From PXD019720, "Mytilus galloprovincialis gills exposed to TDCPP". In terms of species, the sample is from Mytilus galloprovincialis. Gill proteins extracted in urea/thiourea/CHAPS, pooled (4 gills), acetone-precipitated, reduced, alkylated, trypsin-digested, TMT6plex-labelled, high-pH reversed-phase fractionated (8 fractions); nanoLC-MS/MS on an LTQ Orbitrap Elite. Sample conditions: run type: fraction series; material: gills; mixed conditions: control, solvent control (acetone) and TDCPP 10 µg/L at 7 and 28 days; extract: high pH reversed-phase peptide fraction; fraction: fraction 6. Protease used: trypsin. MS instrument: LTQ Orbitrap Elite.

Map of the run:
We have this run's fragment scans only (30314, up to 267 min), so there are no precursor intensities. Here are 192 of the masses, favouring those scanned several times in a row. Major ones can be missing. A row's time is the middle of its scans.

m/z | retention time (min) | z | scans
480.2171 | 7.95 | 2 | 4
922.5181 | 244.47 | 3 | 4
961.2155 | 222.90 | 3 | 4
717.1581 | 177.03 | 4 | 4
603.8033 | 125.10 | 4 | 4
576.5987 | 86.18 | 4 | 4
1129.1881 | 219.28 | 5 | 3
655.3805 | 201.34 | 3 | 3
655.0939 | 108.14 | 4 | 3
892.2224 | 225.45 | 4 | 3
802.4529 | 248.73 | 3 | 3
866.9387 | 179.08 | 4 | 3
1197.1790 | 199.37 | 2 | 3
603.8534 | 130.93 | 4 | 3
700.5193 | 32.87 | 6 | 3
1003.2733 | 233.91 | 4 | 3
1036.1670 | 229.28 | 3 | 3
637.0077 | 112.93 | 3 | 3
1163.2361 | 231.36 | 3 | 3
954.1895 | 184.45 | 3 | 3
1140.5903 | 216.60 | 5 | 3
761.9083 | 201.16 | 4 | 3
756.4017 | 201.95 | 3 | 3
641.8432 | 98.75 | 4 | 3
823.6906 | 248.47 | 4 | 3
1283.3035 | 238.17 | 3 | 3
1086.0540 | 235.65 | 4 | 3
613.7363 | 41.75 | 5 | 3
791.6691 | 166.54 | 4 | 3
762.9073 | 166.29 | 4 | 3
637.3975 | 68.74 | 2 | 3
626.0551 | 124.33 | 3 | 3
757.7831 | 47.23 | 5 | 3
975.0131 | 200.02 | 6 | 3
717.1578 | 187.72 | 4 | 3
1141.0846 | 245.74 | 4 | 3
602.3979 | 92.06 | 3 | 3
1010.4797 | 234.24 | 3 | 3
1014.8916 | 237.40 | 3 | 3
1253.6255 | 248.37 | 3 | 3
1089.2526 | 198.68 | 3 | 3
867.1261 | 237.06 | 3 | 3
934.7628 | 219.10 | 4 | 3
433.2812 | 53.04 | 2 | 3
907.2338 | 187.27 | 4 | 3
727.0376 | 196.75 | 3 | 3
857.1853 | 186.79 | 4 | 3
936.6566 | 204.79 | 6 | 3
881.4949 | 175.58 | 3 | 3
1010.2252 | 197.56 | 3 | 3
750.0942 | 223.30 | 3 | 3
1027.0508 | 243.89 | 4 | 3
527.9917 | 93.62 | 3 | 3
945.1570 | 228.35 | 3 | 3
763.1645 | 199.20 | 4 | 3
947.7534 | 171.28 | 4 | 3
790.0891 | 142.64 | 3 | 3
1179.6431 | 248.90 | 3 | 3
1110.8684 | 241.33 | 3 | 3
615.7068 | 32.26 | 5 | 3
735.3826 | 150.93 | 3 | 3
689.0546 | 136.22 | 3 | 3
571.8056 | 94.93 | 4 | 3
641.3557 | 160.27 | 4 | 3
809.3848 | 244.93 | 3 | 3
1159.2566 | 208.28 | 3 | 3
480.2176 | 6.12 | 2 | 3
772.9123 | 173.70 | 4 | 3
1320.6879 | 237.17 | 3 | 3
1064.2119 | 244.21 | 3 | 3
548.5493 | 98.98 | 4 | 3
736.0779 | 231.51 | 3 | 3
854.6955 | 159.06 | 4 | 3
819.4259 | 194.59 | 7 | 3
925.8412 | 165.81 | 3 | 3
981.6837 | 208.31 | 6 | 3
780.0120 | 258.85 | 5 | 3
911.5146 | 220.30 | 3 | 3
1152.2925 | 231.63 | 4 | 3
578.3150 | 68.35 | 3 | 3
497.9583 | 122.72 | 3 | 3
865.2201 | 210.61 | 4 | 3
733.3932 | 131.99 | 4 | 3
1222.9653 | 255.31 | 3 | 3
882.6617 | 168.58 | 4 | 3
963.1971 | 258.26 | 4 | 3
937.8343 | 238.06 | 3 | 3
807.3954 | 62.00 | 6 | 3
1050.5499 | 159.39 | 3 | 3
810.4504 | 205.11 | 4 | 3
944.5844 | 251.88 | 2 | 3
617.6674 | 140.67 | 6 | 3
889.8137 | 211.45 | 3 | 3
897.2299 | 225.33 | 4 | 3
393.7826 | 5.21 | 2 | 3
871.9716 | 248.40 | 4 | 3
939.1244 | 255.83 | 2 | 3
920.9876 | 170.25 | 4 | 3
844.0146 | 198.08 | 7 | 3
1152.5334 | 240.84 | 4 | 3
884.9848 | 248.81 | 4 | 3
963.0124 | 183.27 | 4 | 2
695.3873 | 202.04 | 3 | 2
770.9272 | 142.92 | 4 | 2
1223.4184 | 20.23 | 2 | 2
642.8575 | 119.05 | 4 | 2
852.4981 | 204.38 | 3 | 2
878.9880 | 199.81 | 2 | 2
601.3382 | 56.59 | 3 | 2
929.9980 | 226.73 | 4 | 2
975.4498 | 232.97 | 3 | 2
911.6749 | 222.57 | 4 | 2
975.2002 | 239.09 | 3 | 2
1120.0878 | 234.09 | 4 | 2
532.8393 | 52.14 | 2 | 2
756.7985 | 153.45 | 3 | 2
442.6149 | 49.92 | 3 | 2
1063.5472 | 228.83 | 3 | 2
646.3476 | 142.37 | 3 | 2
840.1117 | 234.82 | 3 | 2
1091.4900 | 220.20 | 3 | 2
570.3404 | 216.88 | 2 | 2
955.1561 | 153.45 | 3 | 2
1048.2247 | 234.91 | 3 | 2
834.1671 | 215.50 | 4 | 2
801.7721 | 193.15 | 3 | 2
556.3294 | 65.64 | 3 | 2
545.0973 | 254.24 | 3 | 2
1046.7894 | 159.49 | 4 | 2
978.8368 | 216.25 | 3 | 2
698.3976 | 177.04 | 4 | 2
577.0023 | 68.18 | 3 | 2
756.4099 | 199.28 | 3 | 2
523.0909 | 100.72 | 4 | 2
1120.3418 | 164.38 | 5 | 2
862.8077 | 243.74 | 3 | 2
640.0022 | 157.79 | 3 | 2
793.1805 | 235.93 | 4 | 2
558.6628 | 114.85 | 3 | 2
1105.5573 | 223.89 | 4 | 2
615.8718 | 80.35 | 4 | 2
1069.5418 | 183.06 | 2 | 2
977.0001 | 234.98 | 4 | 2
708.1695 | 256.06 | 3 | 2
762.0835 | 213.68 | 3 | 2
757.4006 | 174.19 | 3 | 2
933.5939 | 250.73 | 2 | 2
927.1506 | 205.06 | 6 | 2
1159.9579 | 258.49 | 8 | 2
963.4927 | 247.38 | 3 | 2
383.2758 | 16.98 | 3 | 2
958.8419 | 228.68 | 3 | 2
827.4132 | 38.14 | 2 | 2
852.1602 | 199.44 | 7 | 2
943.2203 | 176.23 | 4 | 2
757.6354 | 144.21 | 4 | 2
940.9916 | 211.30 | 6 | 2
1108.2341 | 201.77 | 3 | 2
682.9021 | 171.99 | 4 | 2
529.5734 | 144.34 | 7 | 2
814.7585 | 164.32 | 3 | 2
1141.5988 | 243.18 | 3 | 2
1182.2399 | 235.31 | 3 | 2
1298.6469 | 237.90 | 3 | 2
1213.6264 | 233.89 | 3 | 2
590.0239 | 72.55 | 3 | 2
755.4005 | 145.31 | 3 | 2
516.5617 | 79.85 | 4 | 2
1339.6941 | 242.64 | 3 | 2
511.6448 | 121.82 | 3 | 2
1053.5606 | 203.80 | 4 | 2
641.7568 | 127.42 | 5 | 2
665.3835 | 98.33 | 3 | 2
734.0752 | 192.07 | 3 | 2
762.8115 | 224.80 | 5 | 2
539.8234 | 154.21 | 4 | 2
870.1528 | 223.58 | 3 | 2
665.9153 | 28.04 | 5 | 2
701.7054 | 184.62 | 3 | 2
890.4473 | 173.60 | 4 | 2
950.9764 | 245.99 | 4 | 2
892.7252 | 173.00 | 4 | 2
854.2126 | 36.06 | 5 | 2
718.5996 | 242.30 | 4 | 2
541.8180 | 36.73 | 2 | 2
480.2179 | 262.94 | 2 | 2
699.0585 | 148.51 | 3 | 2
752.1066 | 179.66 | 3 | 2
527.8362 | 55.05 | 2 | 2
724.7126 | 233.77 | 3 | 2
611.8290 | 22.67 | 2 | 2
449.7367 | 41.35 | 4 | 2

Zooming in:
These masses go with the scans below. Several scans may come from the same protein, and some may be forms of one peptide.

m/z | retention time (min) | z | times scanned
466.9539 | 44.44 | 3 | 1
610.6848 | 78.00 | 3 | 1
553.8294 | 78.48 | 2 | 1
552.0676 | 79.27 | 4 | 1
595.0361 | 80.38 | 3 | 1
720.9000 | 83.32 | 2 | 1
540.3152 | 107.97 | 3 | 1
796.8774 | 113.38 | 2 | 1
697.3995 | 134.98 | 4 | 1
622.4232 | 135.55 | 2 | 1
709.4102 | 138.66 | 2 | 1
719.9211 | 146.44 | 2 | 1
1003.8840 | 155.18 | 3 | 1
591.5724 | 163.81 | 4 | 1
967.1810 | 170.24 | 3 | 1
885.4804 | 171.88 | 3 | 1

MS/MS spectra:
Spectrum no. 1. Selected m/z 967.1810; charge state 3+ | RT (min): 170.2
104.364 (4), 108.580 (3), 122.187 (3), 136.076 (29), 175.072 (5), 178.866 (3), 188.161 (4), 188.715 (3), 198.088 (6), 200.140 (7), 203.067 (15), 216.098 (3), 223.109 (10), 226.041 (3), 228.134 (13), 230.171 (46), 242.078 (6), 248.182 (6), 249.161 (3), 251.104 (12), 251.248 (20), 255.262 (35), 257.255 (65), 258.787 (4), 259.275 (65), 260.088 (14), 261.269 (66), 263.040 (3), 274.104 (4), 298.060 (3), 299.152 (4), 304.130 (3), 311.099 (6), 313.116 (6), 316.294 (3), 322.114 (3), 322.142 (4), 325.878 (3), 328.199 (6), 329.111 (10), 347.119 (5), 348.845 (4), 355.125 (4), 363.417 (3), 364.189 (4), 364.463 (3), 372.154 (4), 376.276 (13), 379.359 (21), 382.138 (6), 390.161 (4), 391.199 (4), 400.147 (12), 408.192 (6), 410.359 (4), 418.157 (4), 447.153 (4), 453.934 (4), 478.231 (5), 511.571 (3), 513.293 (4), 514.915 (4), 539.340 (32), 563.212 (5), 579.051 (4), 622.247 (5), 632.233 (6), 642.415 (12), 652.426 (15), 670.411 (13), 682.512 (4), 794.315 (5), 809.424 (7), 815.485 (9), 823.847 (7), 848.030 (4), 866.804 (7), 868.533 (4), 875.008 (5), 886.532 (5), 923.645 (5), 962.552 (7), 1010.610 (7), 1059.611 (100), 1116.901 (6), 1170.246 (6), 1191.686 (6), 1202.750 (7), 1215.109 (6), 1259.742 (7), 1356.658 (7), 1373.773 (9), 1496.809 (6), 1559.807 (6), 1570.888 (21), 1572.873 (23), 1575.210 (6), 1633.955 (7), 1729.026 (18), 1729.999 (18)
Peak annotations:
  376.28 y1+
  539.34 y2+
  652.43 y3+
  815.49 y4+
  962.55 y5+
  1059.61 y6+
  1729.03 y10+
  203.07 b2+
  260.09 b3+
  347.12 b4+
  418.16 b5+
  242.08 b3-H2O+
  329.11 b4-H2O+
  400.15 b5-H2O+
  563.21 b6-H2O+
  175.07 a2+
  390.16 a5+
  198.09 int. GSA-H2O
  216.10 int. GSA
  304.13 int. SAY-H2O
  322.14 int. SAY
  364.19 int. SYI
  391.20 int. YIN
  408.19 int. PFY
  478.23 int. SYIN
  670.41 int. PTNK(+229.16)
  136.08 Imm-Y
  230.17 tag ion
Interpretation: SDGSAYSYINLPTNK(+229.16)PFYLYK(+229.16)
Match confidence: near certain
Alternatives: -

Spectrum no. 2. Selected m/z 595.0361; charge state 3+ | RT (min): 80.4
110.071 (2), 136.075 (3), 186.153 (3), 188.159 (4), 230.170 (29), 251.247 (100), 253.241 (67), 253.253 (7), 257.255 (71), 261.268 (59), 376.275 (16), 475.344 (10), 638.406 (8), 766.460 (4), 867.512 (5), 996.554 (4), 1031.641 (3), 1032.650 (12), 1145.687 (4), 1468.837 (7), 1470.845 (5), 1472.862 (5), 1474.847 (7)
Peak annotations:
  376.28 y1+
  475.34 y2+
  638.41 y3+
  766.46 y4+
  867.51 y5+
  996.55 y6+
  1145.69 b6+
  136.08 Imm-Y
  230.17 tag ion
Interpretation: (+229.16)-SK(+229.16)IETQYVK(+229.16)
Match confidence: very likely
Alternatives: -

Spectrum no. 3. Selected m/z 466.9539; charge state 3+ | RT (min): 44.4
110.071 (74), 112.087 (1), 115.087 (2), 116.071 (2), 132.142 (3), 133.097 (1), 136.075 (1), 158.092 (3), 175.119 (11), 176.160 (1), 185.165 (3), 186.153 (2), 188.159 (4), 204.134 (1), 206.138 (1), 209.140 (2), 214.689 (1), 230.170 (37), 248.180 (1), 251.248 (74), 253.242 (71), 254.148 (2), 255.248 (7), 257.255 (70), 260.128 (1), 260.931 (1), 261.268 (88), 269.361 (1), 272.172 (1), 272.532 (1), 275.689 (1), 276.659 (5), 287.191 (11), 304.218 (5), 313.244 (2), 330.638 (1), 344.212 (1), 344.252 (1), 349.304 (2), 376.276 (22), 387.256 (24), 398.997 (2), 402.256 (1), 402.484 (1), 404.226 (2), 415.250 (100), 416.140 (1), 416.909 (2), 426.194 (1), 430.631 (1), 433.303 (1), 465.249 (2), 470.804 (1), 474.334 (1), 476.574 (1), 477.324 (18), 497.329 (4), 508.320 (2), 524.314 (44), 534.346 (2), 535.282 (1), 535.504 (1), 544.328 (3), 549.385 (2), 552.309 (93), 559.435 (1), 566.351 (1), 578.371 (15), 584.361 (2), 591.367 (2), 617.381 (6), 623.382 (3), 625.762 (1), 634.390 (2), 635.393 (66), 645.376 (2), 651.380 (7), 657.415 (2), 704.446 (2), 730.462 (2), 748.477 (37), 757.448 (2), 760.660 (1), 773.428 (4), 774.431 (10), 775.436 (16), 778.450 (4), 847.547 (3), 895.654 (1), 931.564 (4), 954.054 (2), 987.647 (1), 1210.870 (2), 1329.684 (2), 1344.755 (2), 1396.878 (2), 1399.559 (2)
Peak annotations:
  376.28 y1+
  477.32 y2+
  578.37 y3+
  635.39 y4+
  748.48 y5+
  847.55 y6+
  287.19 b1+
  415.25 b2+
  552.31 b3+
  276.66 b3++
  651.38 b4+
  617.38 y4-H2O+
  730.46 y5-H2O+
  535.28 b3-NH3+
  387.26 a2+
  524.31 a3+
  623.38 a4+
  110.07 Imm-H
  230.17 tag ion
Interpretation: (+229.16)-GQHVIGTTK(+229.16)
Match confidence: near certain
Alternatives: -

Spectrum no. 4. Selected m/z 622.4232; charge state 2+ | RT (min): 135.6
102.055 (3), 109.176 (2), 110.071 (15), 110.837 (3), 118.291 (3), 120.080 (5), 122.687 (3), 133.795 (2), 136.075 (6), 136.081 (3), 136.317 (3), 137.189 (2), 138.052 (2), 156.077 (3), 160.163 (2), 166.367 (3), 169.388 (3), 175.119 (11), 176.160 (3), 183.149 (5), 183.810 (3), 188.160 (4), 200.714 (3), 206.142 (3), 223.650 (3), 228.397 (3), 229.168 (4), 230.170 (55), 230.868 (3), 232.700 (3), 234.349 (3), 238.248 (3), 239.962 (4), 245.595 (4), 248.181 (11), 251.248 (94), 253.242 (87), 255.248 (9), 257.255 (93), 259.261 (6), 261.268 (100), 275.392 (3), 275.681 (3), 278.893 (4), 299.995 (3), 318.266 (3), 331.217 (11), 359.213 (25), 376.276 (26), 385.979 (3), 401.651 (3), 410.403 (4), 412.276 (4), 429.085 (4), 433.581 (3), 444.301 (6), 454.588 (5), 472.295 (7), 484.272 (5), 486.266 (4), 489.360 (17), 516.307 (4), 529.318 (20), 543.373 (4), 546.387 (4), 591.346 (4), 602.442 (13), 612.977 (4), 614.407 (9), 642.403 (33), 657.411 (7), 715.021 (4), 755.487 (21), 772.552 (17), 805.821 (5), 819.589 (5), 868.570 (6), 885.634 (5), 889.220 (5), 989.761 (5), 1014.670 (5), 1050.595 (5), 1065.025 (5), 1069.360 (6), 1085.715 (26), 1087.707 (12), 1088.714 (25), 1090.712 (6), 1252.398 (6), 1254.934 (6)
Peak annotations:
  376.28 y1+
  489.36 y2+
  602.44 y3+
  772.55 y5+
  885.63 y6+
  359.21 b1+
  472.30 b2+
  529.32 b3+
  642.40 b4+
  755.49 b5+
  868.57 b6+
  331.22 a1+
  444.30 a2+
  614.41 a4+
  102.06 Imm-E
  230.17 tag ion
Interpretation: (+229.16)-EIGIIIK(+229.16)
Match confidence: long shot
Alternatives: (+229.16)-EIGILLK(+229.16) (long shot)
Leucine and isoleucine cannot be told apart here.

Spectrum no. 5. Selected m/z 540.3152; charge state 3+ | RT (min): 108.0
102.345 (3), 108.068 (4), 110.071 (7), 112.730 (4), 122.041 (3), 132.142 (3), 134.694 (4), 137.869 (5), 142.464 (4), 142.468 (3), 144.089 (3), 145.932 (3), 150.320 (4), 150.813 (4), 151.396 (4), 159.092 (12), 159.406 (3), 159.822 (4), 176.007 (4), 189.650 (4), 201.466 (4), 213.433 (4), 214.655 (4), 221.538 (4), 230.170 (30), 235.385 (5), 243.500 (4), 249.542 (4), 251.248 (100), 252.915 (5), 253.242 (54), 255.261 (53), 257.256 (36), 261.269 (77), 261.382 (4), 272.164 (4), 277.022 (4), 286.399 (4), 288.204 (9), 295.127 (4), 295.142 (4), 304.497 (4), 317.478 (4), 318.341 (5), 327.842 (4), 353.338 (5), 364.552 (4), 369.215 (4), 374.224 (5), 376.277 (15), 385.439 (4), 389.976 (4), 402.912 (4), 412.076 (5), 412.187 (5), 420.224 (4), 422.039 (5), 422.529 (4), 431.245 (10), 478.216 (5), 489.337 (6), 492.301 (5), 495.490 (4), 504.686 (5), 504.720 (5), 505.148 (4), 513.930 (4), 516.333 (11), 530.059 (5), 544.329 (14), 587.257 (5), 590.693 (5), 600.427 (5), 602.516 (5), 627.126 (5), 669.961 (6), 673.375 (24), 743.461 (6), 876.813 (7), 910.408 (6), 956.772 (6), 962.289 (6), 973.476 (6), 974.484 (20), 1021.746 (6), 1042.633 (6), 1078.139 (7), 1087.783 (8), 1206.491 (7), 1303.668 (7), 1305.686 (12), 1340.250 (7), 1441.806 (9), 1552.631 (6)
Peak annotations:
  376.28 y1+
  374.22 b2+
  431.25 b3+
  544.33 b4+
  673.38 b5+
  974.48 b7+
  743.46 y4-NH3+
  516.33 a4+
  159.09 Imm-W
  230.17 tag ion
Interpretation: (+229.16)-GSGIEWDLRK(+229.16)
Match confidence: likely
Alternatives: -

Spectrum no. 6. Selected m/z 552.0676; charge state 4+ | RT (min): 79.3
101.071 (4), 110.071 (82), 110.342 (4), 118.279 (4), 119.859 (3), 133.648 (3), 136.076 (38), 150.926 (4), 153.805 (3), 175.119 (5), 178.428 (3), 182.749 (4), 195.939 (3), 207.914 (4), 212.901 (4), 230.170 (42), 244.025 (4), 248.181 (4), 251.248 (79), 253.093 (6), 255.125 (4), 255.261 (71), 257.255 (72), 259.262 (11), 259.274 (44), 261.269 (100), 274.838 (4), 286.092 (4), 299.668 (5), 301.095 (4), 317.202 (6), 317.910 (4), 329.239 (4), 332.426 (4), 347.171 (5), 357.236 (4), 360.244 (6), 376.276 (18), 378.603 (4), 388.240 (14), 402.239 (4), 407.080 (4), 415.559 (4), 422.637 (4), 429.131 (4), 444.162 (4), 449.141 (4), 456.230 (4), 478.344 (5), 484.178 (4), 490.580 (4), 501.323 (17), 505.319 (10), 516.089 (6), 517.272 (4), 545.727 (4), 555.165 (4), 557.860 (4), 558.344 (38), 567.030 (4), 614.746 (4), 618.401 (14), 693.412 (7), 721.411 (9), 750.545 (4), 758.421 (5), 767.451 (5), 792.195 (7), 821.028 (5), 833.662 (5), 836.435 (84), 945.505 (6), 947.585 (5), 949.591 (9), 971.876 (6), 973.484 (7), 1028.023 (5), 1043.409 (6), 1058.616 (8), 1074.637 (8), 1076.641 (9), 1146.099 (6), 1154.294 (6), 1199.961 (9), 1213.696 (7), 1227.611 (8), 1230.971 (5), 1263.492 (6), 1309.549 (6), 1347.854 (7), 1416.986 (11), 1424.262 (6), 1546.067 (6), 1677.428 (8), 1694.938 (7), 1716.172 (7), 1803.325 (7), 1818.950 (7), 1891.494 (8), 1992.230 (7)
Peak annotations:
  376.28 y1+
  505.32 y2+
  618.40 y3+
  317.20 b1+
  388.24 b2+
  501.32 b3+
  558.34 b4+
  721.41 b5+
  836.44 b6+
  973.48 b7+
  360.24 a2+
  693.41 a5+
  945.51 a7+
  101.07 Imm-Q
  110.07 Imm-H
  136.08 Imm-Y
  230.17 tag ion
Interpretation: (+229.16)-SALGYDHQEK(+229.16)LEK(+229.16)
Match confidence: near certain
Alternatives: -

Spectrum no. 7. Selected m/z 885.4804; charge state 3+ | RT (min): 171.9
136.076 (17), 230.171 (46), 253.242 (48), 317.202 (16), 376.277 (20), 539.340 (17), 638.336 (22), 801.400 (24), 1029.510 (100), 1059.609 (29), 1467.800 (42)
Peak annotations:
  376.28 y1+
  539.34 y2+
  1059.61 y6+
  317.20 b1+
  638.34 b4+
  801.40 b5+
  1029.51 b7+
  136.08 Imm-Y
  230.17 tag ion
Interpretation: (+229.16)-SAYSYIDLPAREPFYLYK(+229.16)
Match confidence: very likely
Alternatives: -

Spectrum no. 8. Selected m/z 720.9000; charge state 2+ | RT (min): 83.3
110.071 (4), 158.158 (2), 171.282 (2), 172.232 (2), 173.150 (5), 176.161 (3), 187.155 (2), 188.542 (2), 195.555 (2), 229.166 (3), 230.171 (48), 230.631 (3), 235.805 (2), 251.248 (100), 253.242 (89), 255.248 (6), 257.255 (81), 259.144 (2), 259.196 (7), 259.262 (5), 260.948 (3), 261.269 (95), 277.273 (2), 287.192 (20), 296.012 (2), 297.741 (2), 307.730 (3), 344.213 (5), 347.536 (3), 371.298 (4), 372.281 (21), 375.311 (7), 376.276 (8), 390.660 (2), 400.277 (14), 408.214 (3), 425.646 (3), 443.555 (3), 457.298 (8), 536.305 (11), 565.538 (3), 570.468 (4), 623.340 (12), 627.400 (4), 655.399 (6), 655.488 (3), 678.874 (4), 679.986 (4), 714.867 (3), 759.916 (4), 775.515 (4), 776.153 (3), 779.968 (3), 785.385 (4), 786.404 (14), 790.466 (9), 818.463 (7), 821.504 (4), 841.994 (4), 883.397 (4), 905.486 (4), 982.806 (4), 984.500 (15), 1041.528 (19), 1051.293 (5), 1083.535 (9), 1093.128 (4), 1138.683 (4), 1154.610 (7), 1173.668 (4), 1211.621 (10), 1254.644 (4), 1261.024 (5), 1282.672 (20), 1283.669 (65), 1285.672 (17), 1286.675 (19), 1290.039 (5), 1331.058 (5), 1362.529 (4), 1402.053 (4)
Peak annotations:
  376.28 y1+
  536.31 y2+
  623.34 y3+
  786.40 y4+
  984.50 y6+
  1041.53 y7+
  1154.61 y8+
  287.19 b1+
  400.28 b2+
  457.30 b3+
  655.40 b5+
  818.46 b6+
  259.20 a1+
  372.28 a2+
  627.40 a5+
  790.47 a6+
  230.17 tag ion
Interpretation: (+229.16)-GIGPTYSC(+57.02)K(+229.16)
Match confidence: near certain
Alternatives: -

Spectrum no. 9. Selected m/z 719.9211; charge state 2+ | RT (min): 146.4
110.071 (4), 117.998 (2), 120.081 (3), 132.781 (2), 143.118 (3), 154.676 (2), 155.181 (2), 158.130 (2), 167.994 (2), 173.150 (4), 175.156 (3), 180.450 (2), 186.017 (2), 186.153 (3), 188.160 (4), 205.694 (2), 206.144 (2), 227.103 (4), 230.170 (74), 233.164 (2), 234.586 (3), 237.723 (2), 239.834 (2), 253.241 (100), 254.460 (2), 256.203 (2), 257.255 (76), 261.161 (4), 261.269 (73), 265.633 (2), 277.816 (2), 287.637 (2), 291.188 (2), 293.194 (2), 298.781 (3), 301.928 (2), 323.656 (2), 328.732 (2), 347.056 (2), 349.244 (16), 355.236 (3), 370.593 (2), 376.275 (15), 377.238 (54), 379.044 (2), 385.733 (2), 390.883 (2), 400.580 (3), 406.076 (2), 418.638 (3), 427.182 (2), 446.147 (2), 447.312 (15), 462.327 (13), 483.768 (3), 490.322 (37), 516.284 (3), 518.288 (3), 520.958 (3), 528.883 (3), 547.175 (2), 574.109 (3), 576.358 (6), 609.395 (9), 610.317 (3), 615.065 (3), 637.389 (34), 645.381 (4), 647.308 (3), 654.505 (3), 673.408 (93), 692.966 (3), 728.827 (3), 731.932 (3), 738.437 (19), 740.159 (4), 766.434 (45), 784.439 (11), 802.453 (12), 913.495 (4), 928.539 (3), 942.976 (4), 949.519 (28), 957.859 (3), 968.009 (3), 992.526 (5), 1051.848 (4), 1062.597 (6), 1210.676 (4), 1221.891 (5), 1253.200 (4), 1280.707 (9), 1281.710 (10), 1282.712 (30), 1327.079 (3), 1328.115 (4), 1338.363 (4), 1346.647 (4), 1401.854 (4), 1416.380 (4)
Peak annotations:
  376.28 y1+
  447.31 y2+
  576.36 y3+
  673.41 y4+
  802.45 y5+
  949.52 y6+
  1062.60 y7+
  377.24 b1+
  490.32 b2+
  637.39 b3+
  766.43 b4+
  992.53 b6+
  784.44 y5-H2O+
  349.24 a1+
  462.33 a2+
  609.40 a3+
  738.44 a4+
  227.10 int. EP
  233.16 int. IF-CO
  261.16 int. IF
  427.18 int. EPEA
  120.08 Imm-F
  230.17 tag ion
Interpretation: (+229.16)-FIFEPEAK(+229.16)
Match confidence: near certain
Alternatives: -

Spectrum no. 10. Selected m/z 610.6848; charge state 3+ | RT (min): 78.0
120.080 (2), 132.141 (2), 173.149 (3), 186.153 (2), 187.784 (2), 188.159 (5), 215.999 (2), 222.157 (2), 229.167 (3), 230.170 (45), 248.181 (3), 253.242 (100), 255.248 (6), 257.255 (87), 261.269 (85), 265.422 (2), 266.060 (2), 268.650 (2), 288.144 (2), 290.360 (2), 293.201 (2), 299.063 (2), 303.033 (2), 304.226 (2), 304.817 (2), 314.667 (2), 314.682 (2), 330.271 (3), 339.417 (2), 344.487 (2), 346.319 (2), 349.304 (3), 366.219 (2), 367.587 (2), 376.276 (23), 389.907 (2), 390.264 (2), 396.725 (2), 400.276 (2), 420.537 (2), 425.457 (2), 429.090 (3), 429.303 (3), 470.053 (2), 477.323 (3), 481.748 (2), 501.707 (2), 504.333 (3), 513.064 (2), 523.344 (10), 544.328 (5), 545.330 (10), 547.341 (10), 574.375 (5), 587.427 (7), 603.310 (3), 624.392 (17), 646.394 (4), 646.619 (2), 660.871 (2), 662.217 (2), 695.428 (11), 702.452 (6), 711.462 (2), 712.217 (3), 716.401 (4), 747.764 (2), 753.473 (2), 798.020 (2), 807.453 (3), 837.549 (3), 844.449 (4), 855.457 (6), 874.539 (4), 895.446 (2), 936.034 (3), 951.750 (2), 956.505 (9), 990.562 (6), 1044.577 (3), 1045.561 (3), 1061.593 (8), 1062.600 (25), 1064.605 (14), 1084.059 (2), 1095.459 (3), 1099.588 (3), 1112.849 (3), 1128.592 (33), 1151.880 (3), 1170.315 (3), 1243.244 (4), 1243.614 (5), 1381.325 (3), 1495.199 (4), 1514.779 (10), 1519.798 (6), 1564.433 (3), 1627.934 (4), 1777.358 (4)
Peak annotations:
  376.28 y1+
  523.34 y2+
  624.39 y3+
  695.43 y4+
  855.46 y5+
  956.51 y6+
  1128.59 y8+
  1243.61 y9+
  587.43 b1+
  702.45 b2+
  874.54 b4+
  120.08 Imm-F
  230.17 tag ion
Interpretation: (+229.16)-K(+229.16)N(+0.98)TATC(+57.02)ATFK(+229.16)
Match confidence: near certain
Alternatives: -

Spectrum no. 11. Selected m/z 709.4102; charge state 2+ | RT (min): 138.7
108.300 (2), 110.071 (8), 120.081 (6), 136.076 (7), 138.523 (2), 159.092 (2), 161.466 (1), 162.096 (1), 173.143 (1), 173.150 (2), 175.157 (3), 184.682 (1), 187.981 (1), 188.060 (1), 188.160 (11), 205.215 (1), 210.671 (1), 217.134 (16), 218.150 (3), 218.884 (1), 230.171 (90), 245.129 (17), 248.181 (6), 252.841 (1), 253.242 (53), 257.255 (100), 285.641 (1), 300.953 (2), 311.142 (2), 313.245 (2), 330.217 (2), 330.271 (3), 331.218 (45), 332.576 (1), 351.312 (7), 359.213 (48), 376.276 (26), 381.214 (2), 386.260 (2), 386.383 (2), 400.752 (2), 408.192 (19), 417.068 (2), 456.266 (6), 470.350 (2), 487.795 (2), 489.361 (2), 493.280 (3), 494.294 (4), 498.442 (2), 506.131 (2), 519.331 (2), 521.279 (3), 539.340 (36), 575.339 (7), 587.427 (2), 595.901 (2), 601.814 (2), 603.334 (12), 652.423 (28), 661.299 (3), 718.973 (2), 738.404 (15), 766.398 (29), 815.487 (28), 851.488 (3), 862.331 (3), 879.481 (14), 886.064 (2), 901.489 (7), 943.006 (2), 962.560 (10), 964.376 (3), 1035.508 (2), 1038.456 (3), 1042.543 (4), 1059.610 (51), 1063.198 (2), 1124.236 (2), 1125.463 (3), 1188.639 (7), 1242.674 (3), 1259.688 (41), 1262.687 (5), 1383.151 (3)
Against scan 7, the neutral mass is about 1236.61 Da lighter. Recurring here: scan 7's y1+, y2+ and y6+.
Peak annotations:
  376.28 y1+
  539.34 y2+
  652.42 y3+
  815.49 y4+
  962.56 y5+
  1059.61 y6+
  359.21 b1+
  456.27 b2+
  603.33 b3+
  766.40 b4+
  879.48 b5+
  1042.54 b6+
  331.22 a1+
  575.34 a3+
  738.40 a4+
  851.49 a5+
  217.13 int. PF-CO
  245.13 int. PF
  311.14 int. FY
  408.19 int. PFY
  521.28 int. PFYL
  120.08 Imm-F
  136.08 Imm-Y
  230.17 tag ion
Interpretation: (+229.16)-EPFYLYK(+229.16)
Match confidence: near certain
Alternatives: -

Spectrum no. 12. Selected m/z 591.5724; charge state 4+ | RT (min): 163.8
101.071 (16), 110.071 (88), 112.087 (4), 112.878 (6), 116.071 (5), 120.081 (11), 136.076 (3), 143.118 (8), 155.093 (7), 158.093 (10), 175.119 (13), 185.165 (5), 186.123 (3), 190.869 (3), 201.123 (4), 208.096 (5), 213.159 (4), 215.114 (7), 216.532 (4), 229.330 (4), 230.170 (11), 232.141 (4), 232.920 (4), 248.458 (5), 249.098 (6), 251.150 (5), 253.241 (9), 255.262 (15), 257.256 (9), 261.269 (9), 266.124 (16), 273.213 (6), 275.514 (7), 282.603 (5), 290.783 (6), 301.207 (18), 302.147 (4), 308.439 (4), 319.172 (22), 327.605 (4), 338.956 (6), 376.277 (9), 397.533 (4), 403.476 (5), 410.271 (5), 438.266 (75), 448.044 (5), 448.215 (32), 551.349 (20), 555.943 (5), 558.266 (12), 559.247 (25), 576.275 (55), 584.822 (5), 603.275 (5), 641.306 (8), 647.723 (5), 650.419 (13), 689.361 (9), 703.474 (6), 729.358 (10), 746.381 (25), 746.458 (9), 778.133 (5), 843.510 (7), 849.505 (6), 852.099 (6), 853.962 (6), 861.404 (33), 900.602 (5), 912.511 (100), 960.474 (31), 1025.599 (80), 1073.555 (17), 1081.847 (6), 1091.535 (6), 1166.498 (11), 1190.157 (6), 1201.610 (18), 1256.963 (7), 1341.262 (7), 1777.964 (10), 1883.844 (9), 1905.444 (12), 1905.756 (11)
Peak annotations:
  175.12 y1+
  232.14 y2+
  319.17 y3+
  448.22 y4+
  576.28 y5+
  689.36 y6+
  746.38 y7+
  861.40 y8+
  960.47 y9+
  1073.56 y10+
  1201.61 y11+
  301.21 b1+
  438.27 b2+
  551.35 b3+
  650.42 b4+
  912.51 b6+
  1025.60 b7+
  158.09 y1-NH3+
  215.11 y2-NH3+
  302.15 y3-NH3+
  558.27 y5-H2O+
  559.25 y5-NH3+
  729.36 y7-NH3+
  273.21 a1+
  410.27 a2+
  185.17 int. LV-CO
  213.16 int. LV
  251.15 int. HL
  266.12 int. HQ
  101.07 Imm-Q
  110.07 Imm-H
  112.09 Imm-R-NH3
  120.08 Imm-F
  230.17 tag ion
Interpretation: (+229.16)-AHLVFDIHQIVDGIQESGR
Match confidence: near certain
Alternatives: -

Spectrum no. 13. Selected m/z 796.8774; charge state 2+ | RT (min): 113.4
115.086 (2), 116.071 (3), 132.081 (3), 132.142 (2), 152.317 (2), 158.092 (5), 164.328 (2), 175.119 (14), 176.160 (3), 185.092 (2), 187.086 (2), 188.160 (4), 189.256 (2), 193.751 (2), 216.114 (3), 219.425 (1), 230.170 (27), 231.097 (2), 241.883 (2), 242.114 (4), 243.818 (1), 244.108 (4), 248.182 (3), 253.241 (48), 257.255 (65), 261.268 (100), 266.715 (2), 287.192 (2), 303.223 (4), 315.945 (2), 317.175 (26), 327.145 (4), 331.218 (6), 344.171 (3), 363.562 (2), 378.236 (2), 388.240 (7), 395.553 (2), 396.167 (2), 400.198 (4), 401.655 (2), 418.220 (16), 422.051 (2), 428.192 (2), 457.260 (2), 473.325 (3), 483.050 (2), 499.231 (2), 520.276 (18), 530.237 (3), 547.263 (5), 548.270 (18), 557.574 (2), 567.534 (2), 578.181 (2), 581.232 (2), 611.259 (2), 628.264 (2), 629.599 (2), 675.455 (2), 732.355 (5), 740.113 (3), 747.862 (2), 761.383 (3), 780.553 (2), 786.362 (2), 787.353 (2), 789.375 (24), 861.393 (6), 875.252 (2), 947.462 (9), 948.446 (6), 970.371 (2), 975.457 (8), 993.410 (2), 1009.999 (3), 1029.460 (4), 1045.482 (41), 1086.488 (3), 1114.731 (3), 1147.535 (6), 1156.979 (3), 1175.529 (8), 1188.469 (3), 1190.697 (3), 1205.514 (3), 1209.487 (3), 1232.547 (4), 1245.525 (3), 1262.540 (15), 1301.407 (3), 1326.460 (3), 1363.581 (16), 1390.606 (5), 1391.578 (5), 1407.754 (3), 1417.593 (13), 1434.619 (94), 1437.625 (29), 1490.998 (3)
Peak annotations:
  175.12 y1+
  418.22 y3+
  547.26 y4+
  861.39 y7+
  1045.48 y9+
  1205.51 y10+
  1262.54 y11+
  331.22 b1+
  388.24 b2+
  548.27 b3+
  732.36 b5+
  789.38 b6+
  975.46 b7+
  1175.53 b9+
  1232.55 b10+
  158.09 y1-NH3+
  344.17 y2-NH3+
  530.24 y4-NH3+
  786.36 y6-H2O+
  787.35 y6-NH3+
  303.22 a1+
  520.28 a3+
  761.38 a6+
  947.46 a7+
  1147.54 a9+
  242.11 int. PSG
  428.19 int. PSGW
  499.23 int. PSGWA
  230.17 tag ion
Interpretation: (+229.16)-TGC(+57.02)PSGWAEGWR
Match confidence: near certain
Alternatives: -

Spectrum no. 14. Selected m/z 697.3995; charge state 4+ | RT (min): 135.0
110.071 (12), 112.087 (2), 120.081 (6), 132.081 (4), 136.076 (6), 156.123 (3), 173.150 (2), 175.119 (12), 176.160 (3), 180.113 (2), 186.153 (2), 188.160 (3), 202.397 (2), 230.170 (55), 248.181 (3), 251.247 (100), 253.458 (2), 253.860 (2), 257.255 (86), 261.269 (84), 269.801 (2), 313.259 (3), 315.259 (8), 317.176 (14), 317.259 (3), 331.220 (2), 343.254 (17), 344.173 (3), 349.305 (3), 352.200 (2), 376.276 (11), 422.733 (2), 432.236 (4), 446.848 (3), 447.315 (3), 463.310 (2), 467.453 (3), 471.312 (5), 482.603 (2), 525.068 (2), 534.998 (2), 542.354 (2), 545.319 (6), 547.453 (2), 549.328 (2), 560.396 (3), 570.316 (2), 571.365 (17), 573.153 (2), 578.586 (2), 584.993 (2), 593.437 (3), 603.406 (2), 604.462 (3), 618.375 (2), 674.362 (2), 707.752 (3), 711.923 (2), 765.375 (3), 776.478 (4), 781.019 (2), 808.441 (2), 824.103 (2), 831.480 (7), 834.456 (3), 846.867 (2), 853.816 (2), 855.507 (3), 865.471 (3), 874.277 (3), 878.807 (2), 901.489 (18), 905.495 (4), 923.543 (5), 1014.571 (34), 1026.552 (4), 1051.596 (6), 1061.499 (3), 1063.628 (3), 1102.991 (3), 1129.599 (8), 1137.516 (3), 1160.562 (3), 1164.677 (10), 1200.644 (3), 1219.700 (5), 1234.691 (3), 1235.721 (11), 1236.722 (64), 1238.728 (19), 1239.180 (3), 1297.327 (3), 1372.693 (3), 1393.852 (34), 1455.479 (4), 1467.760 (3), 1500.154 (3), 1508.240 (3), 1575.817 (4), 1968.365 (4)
Peak annotations:
  175.12 y1+
  432.24 y3+
  545.32 y4+
  674.36 y5+
  422.73 y7++
  901.49 y8+
  1014.57 y9+
  1129.60 y10+
  865.47 y13++
  343.25 b1+
  344.17 y2-NH3+
  315.26 a1+
  112.09 Imm-R-NH3
  230.17 tag ion
Interpretation: (+229.16)-LNK(+229.16)QDNK(+229.16)EDLGGLEIAWR
Match confidence: very likely
Alternatives: -
Probable co-eluting peptide: (+229.16)-ILDPYVVGEEHYTVAR, 3+, precursor 697.38. Ions: b3+ 571.37, b5+ 831.48, y9+ 1061.50, y10+ 1160.56

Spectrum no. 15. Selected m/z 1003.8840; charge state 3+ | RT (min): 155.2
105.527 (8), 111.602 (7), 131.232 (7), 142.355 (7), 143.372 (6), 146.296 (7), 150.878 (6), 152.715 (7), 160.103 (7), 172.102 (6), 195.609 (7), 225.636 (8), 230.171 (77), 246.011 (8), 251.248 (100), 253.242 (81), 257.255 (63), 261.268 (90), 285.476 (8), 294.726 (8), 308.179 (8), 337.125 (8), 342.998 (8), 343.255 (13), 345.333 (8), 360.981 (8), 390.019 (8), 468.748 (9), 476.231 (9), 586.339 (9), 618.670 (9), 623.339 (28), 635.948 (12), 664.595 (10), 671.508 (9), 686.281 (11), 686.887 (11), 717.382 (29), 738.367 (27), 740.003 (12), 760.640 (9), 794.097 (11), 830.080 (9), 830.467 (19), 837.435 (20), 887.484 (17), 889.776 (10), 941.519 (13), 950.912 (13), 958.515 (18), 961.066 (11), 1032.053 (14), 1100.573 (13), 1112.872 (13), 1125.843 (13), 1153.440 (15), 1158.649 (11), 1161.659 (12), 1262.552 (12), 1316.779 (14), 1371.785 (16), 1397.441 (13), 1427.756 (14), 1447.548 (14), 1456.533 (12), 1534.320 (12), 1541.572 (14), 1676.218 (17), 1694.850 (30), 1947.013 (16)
Peak annotations:
  623.34 y3+
  738.37 y4+
  837.44 y5+
  468.75 y6++
  1694.85 y13+
  343.26 b1+
  586.34 b3+
  717.38 b4+
  830.47 b5+
  887.48 b6+
  958.52 b7+
  230.17 tag ion
Interpretation: (+229.16)-LNEMIGAK(+229.16)PLAQGEYVVDC(+57.02)SK(+229.16)
Match confidence: near certain
Alternatives: -

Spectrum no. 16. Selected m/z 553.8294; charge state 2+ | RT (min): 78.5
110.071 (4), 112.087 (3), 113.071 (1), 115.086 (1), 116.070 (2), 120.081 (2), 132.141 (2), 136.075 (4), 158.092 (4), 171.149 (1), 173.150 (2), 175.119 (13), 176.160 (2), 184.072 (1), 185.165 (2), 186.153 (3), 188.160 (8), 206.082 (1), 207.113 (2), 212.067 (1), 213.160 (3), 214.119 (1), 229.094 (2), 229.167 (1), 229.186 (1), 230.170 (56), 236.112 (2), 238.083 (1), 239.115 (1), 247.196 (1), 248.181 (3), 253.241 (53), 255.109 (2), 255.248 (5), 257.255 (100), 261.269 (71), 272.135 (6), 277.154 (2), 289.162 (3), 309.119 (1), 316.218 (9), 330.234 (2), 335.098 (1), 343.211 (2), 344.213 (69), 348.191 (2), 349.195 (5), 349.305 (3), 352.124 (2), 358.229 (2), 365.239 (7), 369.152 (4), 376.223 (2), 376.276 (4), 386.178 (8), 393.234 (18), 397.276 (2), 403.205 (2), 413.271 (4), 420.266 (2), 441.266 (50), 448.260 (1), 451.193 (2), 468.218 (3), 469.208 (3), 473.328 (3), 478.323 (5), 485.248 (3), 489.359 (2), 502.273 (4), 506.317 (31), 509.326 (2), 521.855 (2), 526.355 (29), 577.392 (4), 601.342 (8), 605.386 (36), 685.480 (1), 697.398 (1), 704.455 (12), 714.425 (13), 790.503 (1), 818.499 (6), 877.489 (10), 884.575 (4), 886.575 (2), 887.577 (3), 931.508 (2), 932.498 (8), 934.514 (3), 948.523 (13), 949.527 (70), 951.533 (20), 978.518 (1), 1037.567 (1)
Peak annotations:
  175.12 y1+
  289.16 y2+
  403.21 y3+
  502.27 y4+
  601.34 y5+
  714.43 y6+
  393.23 b1+
  506.32 b2+
  605.39 b3+
  704.46 b4+
  818.50 b5+
  158.09 y1-NH3+
  272.14 y2-NH3+
  386.18 y3-NH3+
  485.25 y4-NH3+
  697.40 y6-NH3+
  365.24 a1+
  478.32 a2+
  577.39 a3+
  790.50 a5+
  112.09 Imm-R-NH3
  136.08 Imm-Y
  230.17 tag ion
Interpretation: (+229.16)-YLVVNNR
Match confidence: near certain
Alternatives: -

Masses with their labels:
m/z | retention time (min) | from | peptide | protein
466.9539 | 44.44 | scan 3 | (+229.16)-GQHVIGTTK(+229.16) | Adenylosuccinate synthase (A0A8B6BXW2)
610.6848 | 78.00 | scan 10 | (+229.16)-K(+229.16)N(+0.98)TATC(+57.02)ATFK(+229.16) | Uncharacterized protein (A0A8B6EA84)
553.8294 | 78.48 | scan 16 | (+229.16)-YLVVNNR | Uncharacterized protein (A0A8B6CG35)
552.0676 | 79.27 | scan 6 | (+229.16)-SALGYDHQEK(+229.16)LEK(+229.16) | Cortactin (A0A8B6BP95)
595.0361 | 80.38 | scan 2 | (+229.16)-SK(+229.16)IETQYVK(+229.16) | Proline-serine-threonine phosphatase interacting protein 2 (A0A8B6CUU3)
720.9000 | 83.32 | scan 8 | (+229.16)-GIGPTYSC(+57.02)K(+229.16) | Adenylosuccinate synthase (A0A8B6BXW2)
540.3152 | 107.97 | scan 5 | (+229.16)-GSGIEWDLRK(+229.16) (uncertain) | Complex I-49kD (A0A8B6F6I0), if the peptide is right
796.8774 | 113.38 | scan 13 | (+229.16)-TGC(+57.02)PSGWAEGWR | a variant or close relative of Nacre apextrin-like protein 1 (A0A0K0PV08)
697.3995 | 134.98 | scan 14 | (+229.16)-LNK(+229.16)QDNK(+229.16)EDLGGLEIAWR | Proline-serine-threonine phosphatase interacting protein 2 (A0A8B6CUU3)
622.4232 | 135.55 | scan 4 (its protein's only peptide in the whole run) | (+229.16)-EIGIIIK(+229.16) (only a guess) | dynamin GTPase (A0A8B6FL00), if the peptide is right (rests on one peptide)
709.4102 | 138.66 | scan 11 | (+229.16)-EPFYLYK(+229.16) | Nacre apextrin-like protein 1 (A0A0K0PV08)
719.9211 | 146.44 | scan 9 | (+229.16)-FIFEPEAK(+229.16) | Uncharacterized protein (A0A8B6EA84)
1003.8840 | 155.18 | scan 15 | (+229.16)-LNEMIGAK(+229.16)PLAQGEYVVDC(+57.02)SK(+229.16) | Cathepsin D (A0A8B6D4C8)
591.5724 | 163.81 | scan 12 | (+229.16)-AHLVFDIHQIVDGIQESGR | Adenylosuccinate synthase (A0A8B6BXW2)
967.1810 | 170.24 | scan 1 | SDGSAYSYINLPTNK(+229.16)PFYLYK(+229.16) | a variant or close relative of Nacre apextrin-like protein 1 (A0A0K0PV08)
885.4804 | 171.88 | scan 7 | (+229.16)-SAYSYIDLPAREPFYLYK(+229.16) | Nacre apextrin-like protein 1 (A0A0K0PV08)

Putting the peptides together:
- Scans 1, 7, 11 and 13: 4 peptides of Nacre apextrin-like protein 1 (A0A0K0PV08) or of its close relatives.
- Scans 2 and 14: 2 peptides of Proline-serine-threonine phosphatase interacting protein 2 (MGAL_10B020780, A0A8B6CUU3). These scans cover residues 48-56 and 61-78 of its 335 residues.
- Scans 3, 8 and 12: 3 peptides of Adenylosuccinate synthase (MGAL_10B077536, A0A8B6BXW2). These scans cover residues 70-97 and 99-107 of its 107 residues.
- Scans 9 and 10: 2 peptides of Uncharacterized protein (MGAL_10B061575, A0A8B6EA84). These scans cover residues 83-92 and 122-129 of its 314 residues.